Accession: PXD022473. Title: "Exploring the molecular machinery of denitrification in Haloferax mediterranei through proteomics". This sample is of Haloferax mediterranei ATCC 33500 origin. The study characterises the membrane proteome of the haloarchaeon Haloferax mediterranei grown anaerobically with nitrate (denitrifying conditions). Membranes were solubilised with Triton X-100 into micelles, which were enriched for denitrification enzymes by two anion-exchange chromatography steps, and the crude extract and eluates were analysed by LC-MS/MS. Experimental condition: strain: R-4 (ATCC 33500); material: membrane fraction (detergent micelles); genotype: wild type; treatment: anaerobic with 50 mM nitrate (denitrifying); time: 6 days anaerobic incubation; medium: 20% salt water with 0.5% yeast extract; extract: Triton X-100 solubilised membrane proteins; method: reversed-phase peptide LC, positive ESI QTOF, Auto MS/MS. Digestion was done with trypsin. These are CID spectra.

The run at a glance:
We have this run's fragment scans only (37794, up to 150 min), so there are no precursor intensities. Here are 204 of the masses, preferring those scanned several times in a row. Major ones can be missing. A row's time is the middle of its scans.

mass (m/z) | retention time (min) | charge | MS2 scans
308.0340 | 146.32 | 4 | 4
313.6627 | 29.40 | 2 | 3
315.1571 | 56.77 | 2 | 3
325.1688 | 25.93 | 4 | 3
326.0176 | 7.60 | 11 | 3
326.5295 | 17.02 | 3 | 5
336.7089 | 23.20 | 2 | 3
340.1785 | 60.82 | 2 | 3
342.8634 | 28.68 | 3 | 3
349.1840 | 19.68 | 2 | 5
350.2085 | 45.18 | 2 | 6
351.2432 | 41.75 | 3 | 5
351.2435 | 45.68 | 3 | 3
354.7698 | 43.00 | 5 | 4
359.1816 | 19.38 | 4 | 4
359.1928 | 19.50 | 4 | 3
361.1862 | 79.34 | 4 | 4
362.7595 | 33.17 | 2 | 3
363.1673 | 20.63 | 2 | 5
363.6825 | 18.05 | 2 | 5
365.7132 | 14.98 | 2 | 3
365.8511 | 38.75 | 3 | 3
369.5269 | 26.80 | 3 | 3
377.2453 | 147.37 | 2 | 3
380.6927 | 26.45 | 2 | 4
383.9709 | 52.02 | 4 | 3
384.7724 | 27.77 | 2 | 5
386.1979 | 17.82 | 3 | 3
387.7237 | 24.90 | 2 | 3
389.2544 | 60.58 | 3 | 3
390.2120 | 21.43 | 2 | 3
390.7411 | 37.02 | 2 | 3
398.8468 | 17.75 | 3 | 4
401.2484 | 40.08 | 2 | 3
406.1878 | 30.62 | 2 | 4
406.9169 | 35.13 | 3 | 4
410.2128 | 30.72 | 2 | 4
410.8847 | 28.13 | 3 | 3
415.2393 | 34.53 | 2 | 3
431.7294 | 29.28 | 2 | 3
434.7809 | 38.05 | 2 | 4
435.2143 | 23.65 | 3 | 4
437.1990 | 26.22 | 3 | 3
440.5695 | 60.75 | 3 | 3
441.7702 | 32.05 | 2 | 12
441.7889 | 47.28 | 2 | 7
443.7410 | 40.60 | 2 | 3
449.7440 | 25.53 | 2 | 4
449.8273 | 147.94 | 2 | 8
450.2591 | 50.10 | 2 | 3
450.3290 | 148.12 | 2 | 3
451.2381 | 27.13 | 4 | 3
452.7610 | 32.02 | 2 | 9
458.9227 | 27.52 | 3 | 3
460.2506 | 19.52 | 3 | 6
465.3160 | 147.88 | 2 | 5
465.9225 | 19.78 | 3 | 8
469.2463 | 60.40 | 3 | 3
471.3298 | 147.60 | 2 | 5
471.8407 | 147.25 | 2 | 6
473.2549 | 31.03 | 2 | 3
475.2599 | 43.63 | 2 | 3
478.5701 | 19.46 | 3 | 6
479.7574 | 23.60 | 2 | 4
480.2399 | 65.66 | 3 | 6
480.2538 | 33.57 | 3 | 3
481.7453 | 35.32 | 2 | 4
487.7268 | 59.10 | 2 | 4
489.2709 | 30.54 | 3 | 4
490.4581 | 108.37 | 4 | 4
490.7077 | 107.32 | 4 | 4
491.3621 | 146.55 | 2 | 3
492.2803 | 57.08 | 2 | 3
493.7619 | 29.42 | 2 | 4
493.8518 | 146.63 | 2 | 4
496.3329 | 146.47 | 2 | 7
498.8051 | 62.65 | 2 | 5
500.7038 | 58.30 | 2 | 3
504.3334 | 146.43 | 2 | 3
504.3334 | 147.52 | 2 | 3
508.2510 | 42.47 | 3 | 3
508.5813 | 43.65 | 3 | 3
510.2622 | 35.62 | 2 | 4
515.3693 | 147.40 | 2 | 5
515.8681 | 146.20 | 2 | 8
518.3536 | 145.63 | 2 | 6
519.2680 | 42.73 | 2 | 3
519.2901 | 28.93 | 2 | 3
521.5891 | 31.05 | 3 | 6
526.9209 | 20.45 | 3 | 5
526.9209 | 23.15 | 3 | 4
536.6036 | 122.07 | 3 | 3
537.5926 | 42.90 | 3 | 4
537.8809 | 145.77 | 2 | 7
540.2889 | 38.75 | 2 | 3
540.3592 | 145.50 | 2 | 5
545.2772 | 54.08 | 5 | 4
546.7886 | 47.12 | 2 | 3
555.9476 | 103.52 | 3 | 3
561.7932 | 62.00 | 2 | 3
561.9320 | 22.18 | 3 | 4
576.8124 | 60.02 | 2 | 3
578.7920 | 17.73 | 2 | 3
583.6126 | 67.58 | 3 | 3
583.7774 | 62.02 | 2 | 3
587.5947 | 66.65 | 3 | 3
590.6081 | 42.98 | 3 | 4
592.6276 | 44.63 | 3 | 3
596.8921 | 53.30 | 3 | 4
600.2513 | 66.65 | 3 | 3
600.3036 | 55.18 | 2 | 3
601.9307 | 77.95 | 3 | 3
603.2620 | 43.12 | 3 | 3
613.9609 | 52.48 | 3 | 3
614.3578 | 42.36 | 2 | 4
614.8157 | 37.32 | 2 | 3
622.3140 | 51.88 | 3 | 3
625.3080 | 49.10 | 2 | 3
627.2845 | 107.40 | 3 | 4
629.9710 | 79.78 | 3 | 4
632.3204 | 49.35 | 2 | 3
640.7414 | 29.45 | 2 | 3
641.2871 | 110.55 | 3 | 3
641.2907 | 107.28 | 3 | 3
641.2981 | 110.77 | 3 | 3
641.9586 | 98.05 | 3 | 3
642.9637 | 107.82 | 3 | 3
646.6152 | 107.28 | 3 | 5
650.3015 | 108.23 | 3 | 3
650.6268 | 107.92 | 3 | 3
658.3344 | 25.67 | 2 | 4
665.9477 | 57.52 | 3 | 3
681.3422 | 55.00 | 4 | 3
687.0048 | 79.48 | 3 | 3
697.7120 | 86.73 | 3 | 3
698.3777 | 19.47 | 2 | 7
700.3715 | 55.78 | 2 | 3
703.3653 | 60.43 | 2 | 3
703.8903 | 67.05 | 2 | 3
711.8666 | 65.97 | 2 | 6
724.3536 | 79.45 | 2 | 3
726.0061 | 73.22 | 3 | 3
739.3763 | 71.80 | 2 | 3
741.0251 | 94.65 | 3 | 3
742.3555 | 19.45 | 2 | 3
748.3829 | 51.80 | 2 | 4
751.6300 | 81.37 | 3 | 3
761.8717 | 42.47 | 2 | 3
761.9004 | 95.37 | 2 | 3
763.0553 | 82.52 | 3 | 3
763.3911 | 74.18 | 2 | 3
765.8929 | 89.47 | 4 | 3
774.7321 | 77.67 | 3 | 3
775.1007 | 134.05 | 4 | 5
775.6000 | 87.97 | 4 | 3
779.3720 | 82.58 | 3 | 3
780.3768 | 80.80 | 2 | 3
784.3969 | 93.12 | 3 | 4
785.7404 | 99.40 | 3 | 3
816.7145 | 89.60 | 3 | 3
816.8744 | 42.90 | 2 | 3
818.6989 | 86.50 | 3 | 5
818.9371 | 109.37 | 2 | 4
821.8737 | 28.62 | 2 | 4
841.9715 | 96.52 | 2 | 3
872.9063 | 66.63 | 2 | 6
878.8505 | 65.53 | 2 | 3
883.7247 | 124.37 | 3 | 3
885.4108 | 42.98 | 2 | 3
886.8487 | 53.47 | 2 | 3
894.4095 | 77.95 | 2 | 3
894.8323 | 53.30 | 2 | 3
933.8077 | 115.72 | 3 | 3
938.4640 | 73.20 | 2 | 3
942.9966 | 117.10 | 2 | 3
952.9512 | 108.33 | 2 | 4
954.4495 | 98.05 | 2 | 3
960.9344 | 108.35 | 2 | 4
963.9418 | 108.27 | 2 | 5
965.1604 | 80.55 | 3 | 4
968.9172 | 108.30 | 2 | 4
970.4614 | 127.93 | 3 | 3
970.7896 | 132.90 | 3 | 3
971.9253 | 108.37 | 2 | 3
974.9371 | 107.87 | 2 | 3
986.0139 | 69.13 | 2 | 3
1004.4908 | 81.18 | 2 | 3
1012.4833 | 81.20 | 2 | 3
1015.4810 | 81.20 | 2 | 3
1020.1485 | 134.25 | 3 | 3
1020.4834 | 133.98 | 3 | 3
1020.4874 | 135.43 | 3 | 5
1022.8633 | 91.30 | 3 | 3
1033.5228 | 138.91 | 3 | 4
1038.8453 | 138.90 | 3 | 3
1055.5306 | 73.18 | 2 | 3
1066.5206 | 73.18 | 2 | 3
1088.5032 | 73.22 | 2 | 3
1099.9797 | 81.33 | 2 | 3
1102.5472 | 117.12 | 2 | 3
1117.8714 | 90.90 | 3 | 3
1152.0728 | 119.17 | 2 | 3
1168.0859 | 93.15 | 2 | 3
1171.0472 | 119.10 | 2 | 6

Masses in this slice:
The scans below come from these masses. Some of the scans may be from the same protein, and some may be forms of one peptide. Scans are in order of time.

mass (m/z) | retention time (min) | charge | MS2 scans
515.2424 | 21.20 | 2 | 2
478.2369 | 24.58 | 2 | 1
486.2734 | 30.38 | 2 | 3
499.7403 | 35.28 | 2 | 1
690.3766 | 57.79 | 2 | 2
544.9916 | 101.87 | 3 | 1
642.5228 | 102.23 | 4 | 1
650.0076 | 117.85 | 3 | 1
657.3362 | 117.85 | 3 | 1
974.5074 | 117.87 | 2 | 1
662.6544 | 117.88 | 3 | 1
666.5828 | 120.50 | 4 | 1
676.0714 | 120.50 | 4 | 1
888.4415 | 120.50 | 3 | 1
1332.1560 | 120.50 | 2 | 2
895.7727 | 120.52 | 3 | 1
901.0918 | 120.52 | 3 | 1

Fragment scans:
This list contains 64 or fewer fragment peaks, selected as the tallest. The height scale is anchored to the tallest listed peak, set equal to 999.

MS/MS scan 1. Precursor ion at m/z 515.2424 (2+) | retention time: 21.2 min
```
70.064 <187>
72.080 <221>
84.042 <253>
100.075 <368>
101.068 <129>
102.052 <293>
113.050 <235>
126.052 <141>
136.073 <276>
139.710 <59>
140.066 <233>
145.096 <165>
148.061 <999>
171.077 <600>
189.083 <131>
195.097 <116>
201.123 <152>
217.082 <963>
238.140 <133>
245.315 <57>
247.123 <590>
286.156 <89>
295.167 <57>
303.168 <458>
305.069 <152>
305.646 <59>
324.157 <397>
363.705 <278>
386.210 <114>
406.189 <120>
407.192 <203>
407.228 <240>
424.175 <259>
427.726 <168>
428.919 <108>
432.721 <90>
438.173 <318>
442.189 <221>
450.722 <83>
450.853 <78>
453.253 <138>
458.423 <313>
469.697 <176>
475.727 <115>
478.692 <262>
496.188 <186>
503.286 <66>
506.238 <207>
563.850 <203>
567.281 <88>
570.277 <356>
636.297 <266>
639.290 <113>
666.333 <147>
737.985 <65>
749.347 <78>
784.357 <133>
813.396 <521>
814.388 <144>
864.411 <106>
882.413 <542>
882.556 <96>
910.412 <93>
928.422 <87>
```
Fragment matches: 148.061: y1 +E, 570.277: y5, 813.396: y7 +DK, 928.422: y8 +D, 217.082: b2 +TD, 882.413: b8, 910.412: y8-H2O, 442.189: b4-H2O, 636.297: b6-H2O, 864.411: b8-H2O, 506.238: precursor-H2O++, 324.157: int(PPE), 70.064: immonium P, 72.080: immonium V
Top candidate: TDDKPPEVE, probability 0.98
Protein: Amphi-Trp domain-containing protein (HFX_1684, I3R580)

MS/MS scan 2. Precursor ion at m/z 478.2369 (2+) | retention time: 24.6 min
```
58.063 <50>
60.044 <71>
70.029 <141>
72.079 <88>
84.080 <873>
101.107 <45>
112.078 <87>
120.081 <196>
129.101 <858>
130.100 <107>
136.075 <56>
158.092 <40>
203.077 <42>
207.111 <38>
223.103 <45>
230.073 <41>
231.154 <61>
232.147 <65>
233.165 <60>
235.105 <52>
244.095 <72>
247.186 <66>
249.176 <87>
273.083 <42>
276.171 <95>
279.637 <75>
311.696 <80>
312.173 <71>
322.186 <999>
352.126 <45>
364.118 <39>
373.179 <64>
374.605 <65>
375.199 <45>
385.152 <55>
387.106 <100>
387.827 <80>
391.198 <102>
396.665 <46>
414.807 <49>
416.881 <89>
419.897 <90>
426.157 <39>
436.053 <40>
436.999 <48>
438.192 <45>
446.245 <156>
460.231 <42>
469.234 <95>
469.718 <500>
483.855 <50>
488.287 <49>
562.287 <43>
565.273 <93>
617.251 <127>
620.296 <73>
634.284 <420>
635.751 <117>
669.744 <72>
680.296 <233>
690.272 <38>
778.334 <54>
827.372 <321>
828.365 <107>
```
Fragment matches: 322.186: y2 +FR, 565.273: y4 +QD, 680.296: y5 +D, 827.372: y6 +F, 276.171: b2 +KF, 391.198: b3 +D, 634.284: b5 +QD, 158.092: y1-NH3, 617.251: b5-NH3, 101.107: a1, 469.234: precursor-H2O++, 469.718: precursor-NH3++, 84.080: immonium K-NH3, 120.081: immonium F
Top candidate: KFDQDFR, probability 0.95
Protein: Amphi-Trp domain-containing protein (HFX_1684, I3R580)

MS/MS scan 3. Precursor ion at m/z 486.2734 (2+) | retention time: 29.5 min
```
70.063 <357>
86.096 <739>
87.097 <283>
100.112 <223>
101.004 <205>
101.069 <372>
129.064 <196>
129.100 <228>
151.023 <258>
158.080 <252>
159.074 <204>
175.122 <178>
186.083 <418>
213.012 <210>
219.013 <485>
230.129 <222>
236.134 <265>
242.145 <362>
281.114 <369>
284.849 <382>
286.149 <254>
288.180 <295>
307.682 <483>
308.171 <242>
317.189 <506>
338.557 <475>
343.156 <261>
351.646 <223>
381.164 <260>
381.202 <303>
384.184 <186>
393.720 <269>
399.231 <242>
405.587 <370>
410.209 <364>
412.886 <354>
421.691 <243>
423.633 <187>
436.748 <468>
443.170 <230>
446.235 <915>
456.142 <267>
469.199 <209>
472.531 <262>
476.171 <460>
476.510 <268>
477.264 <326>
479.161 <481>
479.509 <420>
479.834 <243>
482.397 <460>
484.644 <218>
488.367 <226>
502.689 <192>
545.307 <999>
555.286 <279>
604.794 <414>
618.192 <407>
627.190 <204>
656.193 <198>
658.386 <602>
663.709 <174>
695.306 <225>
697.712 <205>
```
Fragment matches: 175.122: y1 +R, 317.189: y3 +AA, 446.235: y4 +E, 545.307: y5 +V, 658.386: y6 +L, 393.720: y7++ +Q, 129.064: b2 +GA, 410.209: b5-NH3, 101.069: a2, 477.264: precursor-H2O++, 86.096: immonium L/I
Top candidate: GAGQLVEAAR, probability 0.90
Protein: Hydroxymethylbilane synthase (hemC, I3R0S0)

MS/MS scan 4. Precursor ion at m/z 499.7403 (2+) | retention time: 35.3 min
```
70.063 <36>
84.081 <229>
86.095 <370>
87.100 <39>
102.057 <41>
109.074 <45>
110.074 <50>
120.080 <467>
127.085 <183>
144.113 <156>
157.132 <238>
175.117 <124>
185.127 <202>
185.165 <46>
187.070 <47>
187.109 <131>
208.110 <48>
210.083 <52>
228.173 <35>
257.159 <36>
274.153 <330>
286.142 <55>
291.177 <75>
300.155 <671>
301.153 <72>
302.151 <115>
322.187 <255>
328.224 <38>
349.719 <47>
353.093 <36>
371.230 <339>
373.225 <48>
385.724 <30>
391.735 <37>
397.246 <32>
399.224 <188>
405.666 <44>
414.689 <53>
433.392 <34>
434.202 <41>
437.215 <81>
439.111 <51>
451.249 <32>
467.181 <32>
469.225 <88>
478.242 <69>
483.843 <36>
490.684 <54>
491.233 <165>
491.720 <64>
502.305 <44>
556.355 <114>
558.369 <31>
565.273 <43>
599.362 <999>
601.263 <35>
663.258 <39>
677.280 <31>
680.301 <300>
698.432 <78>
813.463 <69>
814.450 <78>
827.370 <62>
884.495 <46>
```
Compared with scan 2, the neutral mass is about 43.01 Da heavier. Shared peaks include that scan's y2, y4, y5 and y6. Shifted by that mass: scan 2's b3 to 434.202, b5 to 677.280.
Fragment matches: 175.117: y1 +R, 322.187: y2 +F, 437.215: y3 +D, 565.273: y4 +Q, 680.301: y5 +D, 827.370: y6 +F, 434.202: b3 +K(+43.01)FD, 677.280: b5 +QD, 302.151: b2-NH3, 144.113: a1, 291.177: a2, 491.233: precursor-NH3++, 120.080: immonium F
Top candidate: K(+43.01)FDQDFR, probability 0.90
Protein: Amphi-Trp domain-containing protein (HFX_1684, I3R580)

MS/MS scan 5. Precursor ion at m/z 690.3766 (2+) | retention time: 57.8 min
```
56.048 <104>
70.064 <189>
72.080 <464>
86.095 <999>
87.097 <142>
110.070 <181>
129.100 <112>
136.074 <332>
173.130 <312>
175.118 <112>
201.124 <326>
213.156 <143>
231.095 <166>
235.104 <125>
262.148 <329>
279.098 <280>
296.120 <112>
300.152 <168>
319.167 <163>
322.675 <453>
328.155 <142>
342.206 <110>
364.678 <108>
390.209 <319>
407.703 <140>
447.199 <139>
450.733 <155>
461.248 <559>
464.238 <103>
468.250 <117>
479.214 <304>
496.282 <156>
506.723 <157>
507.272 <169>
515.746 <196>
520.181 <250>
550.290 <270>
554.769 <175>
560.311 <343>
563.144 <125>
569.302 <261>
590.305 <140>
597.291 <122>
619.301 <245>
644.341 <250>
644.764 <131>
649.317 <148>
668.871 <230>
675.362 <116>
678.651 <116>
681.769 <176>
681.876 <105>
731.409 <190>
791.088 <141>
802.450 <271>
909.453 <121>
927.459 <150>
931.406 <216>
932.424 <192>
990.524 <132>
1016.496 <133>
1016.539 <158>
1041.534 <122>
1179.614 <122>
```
Fragment matches: no assignments
Top candidate: no confident match

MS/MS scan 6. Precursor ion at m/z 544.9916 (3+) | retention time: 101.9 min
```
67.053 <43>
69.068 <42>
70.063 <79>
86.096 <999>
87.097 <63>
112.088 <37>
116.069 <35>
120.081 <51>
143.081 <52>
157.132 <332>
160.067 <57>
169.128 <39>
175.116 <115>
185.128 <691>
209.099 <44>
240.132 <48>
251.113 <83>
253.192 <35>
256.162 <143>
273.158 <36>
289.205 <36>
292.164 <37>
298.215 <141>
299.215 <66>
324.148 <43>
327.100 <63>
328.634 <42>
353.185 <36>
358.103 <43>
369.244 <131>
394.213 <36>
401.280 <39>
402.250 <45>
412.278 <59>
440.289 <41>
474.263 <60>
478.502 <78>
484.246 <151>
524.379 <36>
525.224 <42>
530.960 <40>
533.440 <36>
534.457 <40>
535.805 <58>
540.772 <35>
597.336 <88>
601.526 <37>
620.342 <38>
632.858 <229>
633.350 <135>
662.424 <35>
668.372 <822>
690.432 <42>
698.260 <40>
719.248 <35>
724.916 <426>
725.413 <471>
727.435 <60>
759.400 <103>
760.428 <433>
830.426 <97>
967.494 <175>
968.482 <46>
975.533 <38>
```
Fragment matches: no assignments
Top candidate: no peptide assigned

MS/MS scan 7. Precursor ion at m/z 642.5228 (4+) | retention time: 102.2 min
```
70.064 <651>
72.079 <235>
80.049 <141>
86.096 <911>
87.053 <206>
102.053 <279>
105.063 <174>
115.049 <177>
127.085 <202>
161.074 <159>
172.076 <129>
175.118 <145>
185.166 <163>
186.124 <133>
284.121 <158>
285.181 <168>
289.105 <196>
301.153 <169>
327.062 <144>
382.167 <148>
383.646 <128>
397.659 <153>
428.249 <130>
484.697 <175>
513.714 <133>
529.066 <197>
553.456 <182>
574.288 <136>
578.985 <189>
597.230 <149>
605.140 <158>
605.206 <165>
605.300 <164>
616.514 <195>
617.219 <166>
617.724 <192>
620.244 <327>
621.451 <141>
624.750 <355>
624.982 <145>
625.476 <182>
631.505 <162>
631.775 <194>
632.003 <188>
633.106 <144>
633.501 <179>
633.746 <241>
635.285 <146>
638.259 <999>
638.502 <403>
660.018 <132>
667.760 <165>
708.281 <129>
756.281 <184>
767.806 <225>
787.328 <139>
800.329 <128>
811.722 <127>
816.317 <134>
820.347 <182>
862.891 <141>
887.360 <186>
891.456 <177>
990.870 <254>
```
Fragment matches: no assignments
Top candidate: no peptide assigned

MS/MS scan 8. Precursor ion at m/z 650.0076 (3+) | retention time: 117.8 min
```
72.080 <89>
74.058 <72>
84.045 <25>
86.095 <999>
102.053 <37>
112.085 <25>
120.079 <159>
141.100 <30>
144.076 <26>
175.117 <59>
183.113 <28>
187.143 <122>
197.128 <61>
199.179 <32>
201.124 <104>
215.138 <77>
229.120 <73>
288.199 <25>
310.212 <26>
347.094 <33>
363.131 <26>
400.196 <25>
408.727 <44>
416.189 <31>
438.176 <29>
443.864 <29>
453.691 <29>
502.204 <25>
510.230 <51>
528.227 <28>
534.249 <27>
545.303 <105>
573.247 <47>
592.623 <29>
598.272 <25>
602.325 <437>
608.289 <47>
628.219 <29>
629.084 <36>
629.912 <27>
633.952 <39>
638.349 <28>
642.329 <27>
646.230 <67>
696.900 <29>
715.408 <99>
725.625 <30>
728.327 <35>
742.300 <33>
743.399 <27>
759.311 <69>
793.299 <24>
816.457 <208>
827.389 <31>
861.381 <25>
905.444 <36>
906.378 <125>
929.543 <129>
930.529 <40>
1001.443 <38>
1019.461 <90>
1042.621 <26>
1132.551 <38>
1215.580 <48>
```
Fragment matches: 175.117: y1 +R, 288.199: y2 +L, 545.303: y4 +EQ, 602.325: y5 +G, 715.408: y6 +L, 816.457: y7 +T, 408.727: y7++, 929.543: y8 +I, 1042.621: y9 +L, 229.120: b2 +LD, 573.247: b6, 759.311: b8 +GE, 906.378: b9 +F, 1019.461: b10 +L, 1132.551: b11 +I, 1001.443: b10-H2O, 1215.580: b12-H2O, 201.124: a2, 187.143: int(IT-CO), 197.128: int(IT-H2O), 215.138: int(IT), 74.058: immonium T, 84.045: immonium E-H2O, 86.095: immonium L/I, 102.053: immonium E, 120.079: immonium F
Top candidate: LDASDAGEFLITLGEQLR, probability 0.99
Protein: Amphi-Trp domain-containing protein (HFX_1684, I3R580)

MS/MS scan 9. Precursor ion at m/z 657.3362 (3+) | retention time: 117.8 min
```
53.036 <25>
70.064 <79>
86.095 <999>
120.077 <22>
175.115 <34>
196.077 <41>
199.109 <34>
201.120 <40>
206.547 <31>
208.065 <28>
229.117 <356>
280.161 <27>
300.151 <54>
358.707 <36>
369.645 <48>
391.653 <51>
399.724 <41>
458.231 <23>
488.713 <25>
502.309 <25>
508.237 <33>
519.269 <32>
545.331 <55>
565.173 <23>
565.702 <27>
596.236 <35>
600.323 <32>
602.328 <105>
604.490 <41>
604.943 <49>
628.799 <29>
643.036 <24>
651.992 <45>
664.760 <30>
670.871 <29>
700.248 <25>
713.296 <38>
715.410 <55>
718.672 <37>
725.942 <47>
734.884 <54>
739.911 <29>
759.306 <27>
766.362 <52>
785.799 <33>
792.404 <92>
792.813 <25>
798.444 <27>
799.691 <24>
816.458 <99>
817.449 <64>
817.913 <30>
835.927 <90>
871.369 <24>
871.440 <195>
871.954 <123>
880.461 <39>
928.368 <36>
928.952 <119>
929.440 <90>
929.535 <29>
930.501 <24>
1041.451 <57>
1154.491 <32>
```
Against scan 8, this peptide measures about 21.99 Da heavier. Shared peaks include that scan's b2, y5, y6, y7 and y8. Shifted by that mass: scan 8's b9 to 928.368, b10 to 1041.451.
Fragment matches: 602.328: y5, 715.410: y6 +L, 816.458: y7 +T, 929.535: y8 +I, 670.871: y11++ +E(+21.98)FL, 734.884: y13++ +AG, 792.404: y14++ +D, 835.927: y15++ +S, 871.440: y16++ +A, 928.952: y17++ +D, 229.117: b2 +LD, 300.151: b3 +A, 928.368: b9, 1041.451: b10 +L, 798.444: y7-H2O, 399.724: y7-H2O++, 201.120: a2, 86.095: immonium L/I
Top candidate: LDASDAGEFLITLGEQLR + a sodium ion in place of a proton (+21.982 Da) (site open), probability 0.90
Protein: Amphi-Trp domain-containing protein (HFX_1684, I3R580)

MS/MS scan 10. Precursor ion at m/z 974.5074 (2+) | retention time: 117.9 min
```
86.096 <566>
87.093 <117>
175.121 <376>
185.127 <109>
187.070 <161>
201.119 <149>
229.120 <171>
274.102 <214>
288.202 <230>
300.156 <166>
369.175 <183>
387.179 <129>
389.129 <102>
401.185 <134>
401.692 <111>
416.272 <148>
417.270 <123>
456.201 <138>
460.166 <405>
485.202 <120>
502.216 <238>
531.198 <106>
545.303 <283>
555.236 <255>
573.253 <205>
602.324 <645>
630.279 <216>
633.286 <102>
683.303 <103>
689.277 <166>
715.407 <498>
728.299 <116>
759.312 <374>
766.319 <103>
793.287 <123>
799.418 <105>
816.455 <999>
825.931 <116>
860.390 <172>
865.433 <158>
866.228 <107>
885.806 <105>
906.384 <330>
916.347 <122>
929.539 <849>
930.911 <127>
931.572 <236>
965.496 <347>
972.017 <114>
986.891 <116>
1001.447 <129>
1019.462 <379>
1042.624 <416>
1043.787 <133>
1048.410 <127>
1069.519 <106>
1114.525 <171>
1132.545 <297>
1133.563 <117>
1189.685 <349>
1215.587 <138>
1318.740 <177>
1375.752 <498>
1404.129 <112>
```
The same neutral mass as scan 8, at another charge and at about the same time. Recurring here: that scan's y1, y2, y4, y5, y6, y7, y8 and y9.
Fragment matches: 175.121: y1 +R, 288.202: y2 +L, 545.303: y4 +EQ, 602.324: y5 +G, 715.407: y6 +L, 816.455: y7 +T, 929.539: y8 +I, 1042.624: y9 +L, 1189.685: y10 +F, 1318.740: y11 +E, 1375.752: y12 +G, 229.120: b2 +LD, 300.156: b3 +A, 502.216: b5 +SD, 573.253: b6 +A, 630.279: b7 +G, 759.312: b8 +E, 906.384: b9 +F, 1019.462: b10 +L, 1132.545: b11 +I, 799.418: y7-NH3, 369.175: b4-H2O, 555.236: b6-H2O, 1001.447: b10-H2O, 1114.525: b11-H2O, 1215.587: b12-H2O, 965.496: precursor-H2O++, 187.070: int(DA), 274.102: int(DAS), 389.129: int(DASD), 86.096: immonium L/I
Top candidate: LDASDAGEFLITLGEQLR, probability 0.99
Protein: Amphi-Trp domain-containing protein (HFX_1684, I3R580)

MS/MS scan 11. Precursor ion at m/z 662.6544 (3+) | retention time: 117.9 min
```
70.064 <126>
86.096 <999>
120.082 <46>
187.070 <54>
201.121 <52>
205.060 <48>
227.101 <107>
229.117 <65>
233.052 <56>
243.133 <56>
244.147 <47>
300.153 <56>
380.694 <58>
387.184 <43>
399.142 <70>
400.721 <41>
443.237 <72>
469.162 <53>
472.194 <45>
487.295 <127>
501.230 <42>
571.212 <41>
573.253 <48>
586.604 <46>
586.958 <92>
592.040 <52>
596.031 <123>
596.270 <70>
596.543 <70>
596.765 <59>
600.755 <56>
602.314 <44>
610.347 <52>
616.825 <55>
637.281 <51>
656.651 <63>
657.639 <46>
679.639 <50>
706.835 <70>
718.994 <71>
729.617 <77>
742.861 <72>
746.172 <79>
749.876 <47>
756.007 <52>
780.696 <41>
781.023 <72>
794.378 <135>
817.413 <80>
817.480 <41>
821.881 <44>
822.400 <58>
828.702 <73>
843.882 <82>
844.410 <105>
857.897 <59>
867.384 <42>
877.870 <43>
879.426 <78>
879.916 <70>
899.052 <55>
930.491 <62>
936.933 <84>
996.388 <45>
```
Fragment matches: no assignments
Top candidate: no reliable match

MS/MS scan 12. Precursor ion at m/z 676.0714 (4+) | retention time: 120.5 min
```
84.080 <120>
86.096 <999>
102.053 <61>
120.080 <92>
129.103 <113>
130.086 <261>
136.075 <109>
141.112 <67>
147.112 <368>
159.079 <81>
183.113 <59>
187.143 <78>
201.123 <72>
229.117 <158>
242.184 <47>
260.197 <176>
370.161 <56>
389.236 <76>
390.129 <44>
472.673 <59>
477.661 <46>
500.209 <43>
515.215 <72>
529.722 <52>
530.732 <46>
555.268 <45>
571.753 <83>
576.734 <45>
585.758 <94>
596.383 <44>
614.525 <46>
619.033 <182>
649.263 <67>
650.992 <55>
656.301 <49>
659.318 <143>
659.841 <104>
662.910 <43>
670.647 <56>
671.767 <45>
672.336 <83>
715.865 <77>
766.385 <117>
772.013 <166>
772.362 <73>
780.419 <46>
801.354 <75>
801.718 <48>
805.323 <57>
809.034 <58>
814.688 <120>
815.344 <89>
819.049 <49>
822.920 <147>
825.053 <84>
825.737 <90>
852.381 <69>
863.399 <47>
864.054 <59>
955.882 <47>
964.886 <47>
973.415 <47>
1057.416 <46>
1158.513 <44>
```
Fragment matches: 147.112: y1 +K, 260.197: y2 +L, 389.236: y3 +E, 659.318: y11++, 715.865: y12++ +L, 766.385: y13++ +T, 822.920: y14++ +I, 772.362: y20+++, 825.053: y22+++ +AS, 863.399: y23+++ +D, 229.117: b2 +LD, 1057.416: b10, 129.103: y1-H2O, 130.086: y1-NH3, 242.184: y2-H2O, 201.123: a2, 84.080: immonium K-NH3, 86.096: immonium L/I, 120.080: immonium F
Top candidate: LDASDAGEFLITLGEQLRDDDELK, carrying a calcium ion in place of two protons (+37.947 Da) at an undetermined site, probability 0.40
Protein: Amphi-Trp domain-containing protein (HFX_1684, I3R580), if the peptide is right

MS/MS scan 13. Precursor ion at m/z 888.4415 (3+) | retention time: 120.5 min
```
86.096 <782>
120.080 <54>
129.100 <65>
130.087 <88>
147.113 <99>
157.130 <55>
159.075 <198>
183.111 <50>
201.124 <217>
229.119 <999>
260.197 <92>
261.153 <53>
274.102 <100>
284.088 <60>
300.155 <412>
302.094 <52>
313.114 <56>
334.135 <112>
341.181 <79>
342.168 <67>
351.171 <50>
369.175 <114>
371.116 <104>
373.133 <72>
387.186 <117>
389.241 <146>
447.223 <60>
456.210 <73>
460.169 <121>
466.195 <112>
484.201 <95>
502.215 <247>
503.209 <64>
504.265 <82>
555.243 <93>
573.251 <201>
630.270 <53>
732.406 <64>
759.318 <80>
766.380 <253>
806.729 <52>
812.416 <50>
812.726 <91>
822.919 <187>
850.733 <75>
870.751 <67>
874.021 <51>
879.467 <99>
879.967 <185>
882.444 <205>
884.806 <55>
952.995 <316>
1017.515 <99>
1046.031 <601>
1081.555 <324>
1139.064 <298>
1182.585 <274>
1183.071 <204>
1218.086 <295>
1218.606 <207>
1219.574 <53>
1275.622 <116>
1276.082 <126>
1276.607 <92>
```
Relative to scan 8, the neutral mass is about 715.30 Da heavier. Shared peaks include scan 8's b2, b6 and b8. Moved by the same mass, divided by the ion's charge: scan 8's y7++ to 766.380 (y13++ here).
Fragment matches: 147.113: y1 +K, 260.197: y2 +L, 389.241: y3 +E, 504.265: y4 +D, 766.380: y13++, 822.919: y14++ +I, 879.467: y15++ +L, 952.995: y16++ +F, 1017.515: y17++ +E, 1046.031: y18++ +G, 1081.555: y19++ +A, 1139.064: y20++ +D, 1182.585: y21++ +S, 1218.086: y22++ +A, 1275.622: y23++ +D, 229.119: b2 +LD, 300.155: b3 +A, 387.186: b4 +S, 502.215: b5 +D, 573.251: b6 +A, 630.270: b7 +G, 759.318: b8 +E, 130.087: y1-NH3, 369.175: b4-H2O, 484.201: b5-H2O, 555.243: b6-H2O, 201.124: a2, 882.444: precursor-H2O+++, 159.075: int(AS), 274.102: int(DAS), 373.133: int(DAGE), 447.223: int(GEFL), 86.096: immonium L/I, 120.080: immonium F, 879.967: y15++ 13C
Top candidate: LDASDAGEFLITLGEQLRDDDELK, probability 0.99
Protein: Amphi-Trp domain-containing protein (HFX_1684, I3R580)

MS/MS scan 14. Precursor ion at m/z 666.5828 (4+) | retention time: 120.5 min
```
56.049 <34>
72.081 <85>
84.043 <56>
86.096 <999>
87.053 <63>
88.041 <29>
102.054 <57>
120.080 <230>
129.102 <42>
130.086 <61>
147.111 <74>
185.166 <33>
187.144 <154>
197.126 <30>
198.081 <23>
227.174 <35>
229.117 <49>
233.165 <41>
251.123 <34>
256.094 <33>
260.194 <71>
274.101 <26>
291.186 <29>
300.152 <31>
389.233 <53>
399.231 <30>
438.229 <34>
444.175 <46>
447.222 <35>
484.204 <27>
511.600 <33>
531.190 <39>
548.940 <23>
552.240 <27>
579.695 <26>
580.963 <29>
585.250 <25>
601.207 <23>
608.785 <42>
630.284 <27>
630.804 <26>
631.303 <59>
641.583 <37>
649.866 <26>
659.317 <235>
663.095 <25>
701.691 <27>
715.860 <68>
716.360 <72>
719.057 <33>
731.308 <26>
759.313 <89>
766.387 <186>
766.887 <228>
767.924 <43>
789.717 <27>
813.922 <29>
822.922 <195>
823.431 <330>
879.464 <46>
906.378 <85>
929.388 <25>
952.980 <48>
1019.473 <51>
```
The same neutral mass as scan 13, in a different charge state and at about the same time. The peaks in common include that scan's b7, b8, y1, y2, y3, y13++, y14++ and y15++.
Fragment matches: 147.111: y1 +K, 260.194: y2 +L, 389.233: y3 +E, 630.804: y10++, 659.317: y11++ +G, 715.860: y12++ +L, 766.387: y13++ +T, 822.922: y14++ +I, 879.464: y15++ +L, 229.117: b2 +LD, 300.152: b3 +A, 630.284: b7, 759.313: b8 +E, 906.378: b9 +F, 1019.473: b10 +L, 129.102: y1-H2O, 130.086: y1-NH3, 813.922: y14-H2O++, 484.204: b5-H2O, 227.174: int(LI), 256.094: int(DAS-H2O), 274.101: int(DAS), 447.222: int(GEFL), 84.043: immonium E-H2O, 86.096: immonium L/I, 102.054: immonium E, 120.080: immonium F, 716.360: y12++ 13C, 766.887: y13++ 13C
Top candidate: LDASDAGEFLITLGEQLRDDDELK, probability 0.99
Protein: Amphi-Trp domain-containing protein (HFX_1684, I3R580)

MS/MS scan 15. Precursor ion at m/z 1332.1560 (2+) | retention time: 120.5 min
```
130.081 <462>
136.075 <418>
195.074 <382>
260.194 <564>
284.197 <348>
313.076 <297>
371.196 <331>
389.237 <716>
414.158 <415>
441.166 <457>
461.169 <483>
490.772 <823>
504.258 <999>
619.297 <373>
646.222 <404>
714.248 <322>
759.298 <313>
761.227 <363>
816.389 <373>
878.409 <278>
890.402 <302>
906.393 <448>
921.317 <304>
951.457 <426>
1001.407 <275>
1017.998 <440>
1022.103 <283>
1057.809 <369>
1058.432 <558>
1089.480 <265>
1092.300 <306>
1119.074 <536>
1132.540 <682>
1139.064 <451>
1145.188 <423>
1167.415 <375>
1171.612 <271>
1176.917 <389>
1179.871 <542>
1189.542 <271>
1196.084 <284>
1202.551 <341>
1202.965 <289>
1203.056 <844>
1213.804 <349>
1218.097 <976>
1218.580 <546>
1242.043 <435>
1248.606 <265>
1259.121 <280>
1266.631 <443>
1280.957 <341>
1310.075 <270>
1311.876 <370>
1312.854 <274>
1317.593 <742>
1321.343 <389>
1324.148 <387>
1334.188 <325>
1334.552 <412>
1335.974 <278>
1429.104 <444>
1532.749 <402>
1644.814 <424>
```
Same neutral mass as scan 14, at another charge and at about the same time. The peaks in common include scan 14's b9, y2 and y3.
Fragment matches: 260.194: y2 +LK, 389.237: y3 +E, 504.258: y4 +D, 619.297: y5 +D, 1644.814: y14, 1139.064: y20++, 1218.097: y22++ +AS, 906.393: b9, 1132.540: b11 +LI, 1532.749: b15, 1202.551: b22++, 1259.121: b23++ +L, 1266.631: y23-H2O++, 1203.056: b22++ 13C
Top candidate: LDASDAGEFLITLGEQLRDDDELK, probability 0.90
Protein: Amphi-Trp domain-containing protein (HFX_1684, I3R580)

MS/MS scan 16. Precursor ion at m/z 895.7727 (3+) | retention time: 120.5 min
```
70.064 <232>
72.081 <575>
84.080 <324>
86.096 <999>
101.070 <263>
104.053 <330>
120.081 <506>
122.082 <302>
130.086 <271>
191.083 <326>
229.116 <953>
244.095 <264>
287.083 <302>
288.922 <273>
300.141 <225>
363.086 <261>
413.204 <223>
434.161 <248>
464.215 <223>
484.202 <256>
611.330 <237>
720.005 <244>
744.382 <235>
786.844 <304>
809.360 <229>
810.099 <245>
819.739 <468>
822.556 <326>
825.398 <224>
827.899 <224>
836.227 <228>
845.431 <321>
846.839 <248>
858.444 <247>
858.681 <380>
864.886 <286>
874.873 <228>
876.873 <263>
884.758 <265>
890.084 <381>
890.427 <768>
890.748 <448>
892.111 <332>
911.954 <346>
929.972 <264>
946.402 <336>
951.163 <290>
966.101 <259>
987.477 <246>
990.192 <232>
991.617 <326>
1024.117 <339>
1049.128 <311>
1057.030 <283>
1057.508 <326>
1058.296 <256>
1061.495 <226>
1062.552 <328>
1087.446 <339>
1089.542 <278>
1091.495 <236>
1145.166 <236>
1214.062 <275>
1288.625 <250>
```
Fragment matches: 890.427: y7, 1057.030: y18++, 229.116: b2 +LD, 130.086: y1-NH3, 484.202: b5-H2O, 890.084: precursor-NH3+++, 244.095: int(DAG), 84.080: immonium K-NH3, 86.096: immonium L/I, 101.070: immonium Q, 120.081: immonium F
Top candidate: LDASDAGEFLITLGEQLRDDDELK with a sodium ion in place of a proton (+21.982 Da); the site is not settled, probability 0.40
Protein: Amphi-Trp domain-containing protein (HFX_1684, I3R580), if the peptide is right

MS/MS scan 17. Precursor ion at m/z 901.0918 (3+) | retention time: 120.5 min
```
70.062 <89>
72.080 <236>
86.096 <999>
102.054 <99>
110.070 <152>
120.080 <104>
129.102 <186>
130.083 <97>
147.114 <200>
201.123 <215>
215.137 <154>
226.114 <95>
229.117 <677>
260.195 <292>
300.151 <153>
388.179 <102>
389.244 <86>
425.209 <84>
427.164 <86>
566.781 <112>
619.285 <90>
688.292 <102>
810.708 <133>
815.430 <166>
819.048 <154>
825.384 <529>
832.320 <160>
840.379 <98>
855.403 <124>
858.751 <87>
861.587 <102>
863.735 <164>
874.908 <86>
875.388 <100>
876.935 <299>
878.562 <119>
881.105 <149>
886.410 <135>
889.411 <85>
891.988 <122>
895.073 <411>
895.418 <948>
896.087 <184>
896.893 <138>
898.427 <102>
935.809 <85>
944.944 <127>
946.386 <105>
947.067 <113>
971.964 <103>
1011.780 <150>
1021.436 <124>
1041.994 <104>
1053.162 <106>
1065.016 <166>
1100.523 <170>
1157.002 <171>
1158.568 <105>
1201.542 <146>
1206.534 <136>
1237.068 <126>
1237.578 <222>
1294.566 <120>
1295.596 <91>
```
Fragment matches: 147.114: y1 +K, 260.195: y2 +L, 389.244: y3 +E, 619.285: y5 +DD, 898.427: y15++, 971.964: y16++ +F, 1065.016: y18++ +GE, 1100.523: y19++ +A, 1201.542: y21++ +SD, 1237.068: y22++ +A, 1294.566: y23++ +D, 229.117: b2 +LD, 300.151: b3 +A, 1041.994: b19++, 1157.002: b21++ +DD, 129.102: y1-H2O, 130.083: y1-NH3, 889.411: y15-H2O++, 201.123: a2, 895.073: precursor-H2O+++, 895.418: precursor-NH3+++, 215.137: int(IT), 86.096: immonium L/I, 102.054: immonium E, 120.080: immonium F, 1237.578: y22++ 13C
Top candidate: LDASDAGEFLITLGEQLRDDDELK + a calcium ion in place of two protons (+37.947 Da) (site open), probability 0.40
Protein: Amphi-Trp domain-containing protein (HFX_1684, I3R580), if the peptide is right

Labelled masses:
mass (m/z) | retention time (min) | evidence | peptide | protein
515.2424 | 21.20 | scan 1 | TDDKPPEVE | Amphi-Trp domain-containing protein (I3R580)
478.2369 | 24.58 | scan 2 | KFDQDFR | Amphi-Trp domain-containing protein (I3R580)
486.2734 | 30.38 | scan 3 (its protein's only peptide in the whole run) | GAGQLVEAAR | hemC (rests on one peptide)
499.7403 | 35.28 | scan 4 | K(+43.01)FDQDFR | Amphi-Trp domain-containing protein (I3R580)
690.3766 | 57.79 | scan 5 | unlabelled | -
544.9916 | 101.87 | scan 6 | unlabelled | -
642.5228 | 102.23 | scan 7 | unlabelled | -
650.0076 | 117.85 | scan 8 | LDASDAGEFLITLGEQLR | Amphi-Trp domain-containing protein (I3R580)
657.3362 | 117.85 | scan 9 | LDASDAGEFLITLGEQLR with a sodium ion in place of a proton (+21.982 Da); the site is not settled | Amphi-Trp domain-containing protein (I3R580)
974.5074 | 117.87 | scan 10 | LDASDAGEFLITLGEQLR | Amphi-Trp domain-containing protein (I3R580)
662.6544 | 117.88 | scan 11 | unlabelled | -
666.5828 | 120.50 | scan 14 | LDASDAGEFLITLGEQLRDDDELK | Amphi-Trp domain-containing protein (I3R580)
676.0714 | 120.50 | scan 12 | LDASDAGEFLITLGEQLRDDDELK plus a calcium ion in place of two protons (+37.947 Da), site not determined (only a guess) | Amphi-Trp domain-containing protein (I3R580), if the peptide is right
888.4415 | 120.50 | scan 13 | LDASDAGEFLITLGEQLRDDDELK | Amphi-Trp domain-containing protein (I3R580)
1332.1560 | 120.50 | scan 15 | LDASDAGEFLITLGEQLRDDDELK | Amphi-Trp domain-containing protein (I3R580)
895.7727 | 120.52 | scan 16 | LDASDAGEFLITLGEQLRDDDELK with a sodium ion in place of a proton (+21.982 Da) (unlocalised) (only a guess) | Amphi-Trp domain-containing protein (I3R580), if the peptide is right
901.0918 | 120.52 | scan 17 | LDASDAGEFLITLGEQLRDDDELK + a calcium ion in place of two protons (+37.947 Da) (site open) (only a guess) | Amphi-Trp domain-containing protein (I3R580), if the peptide is right

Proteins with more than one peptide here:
- Scans 1, 2, 4, 8, 9, 10, 13, 14 and 15: 4 peptides of Amphi-Trp domain-containing protein (HFX_1684, I3R580). These scans cover residues 33-63 and 103-111 of its 111 residues. Scans 12, 16 and 17 may belong here too.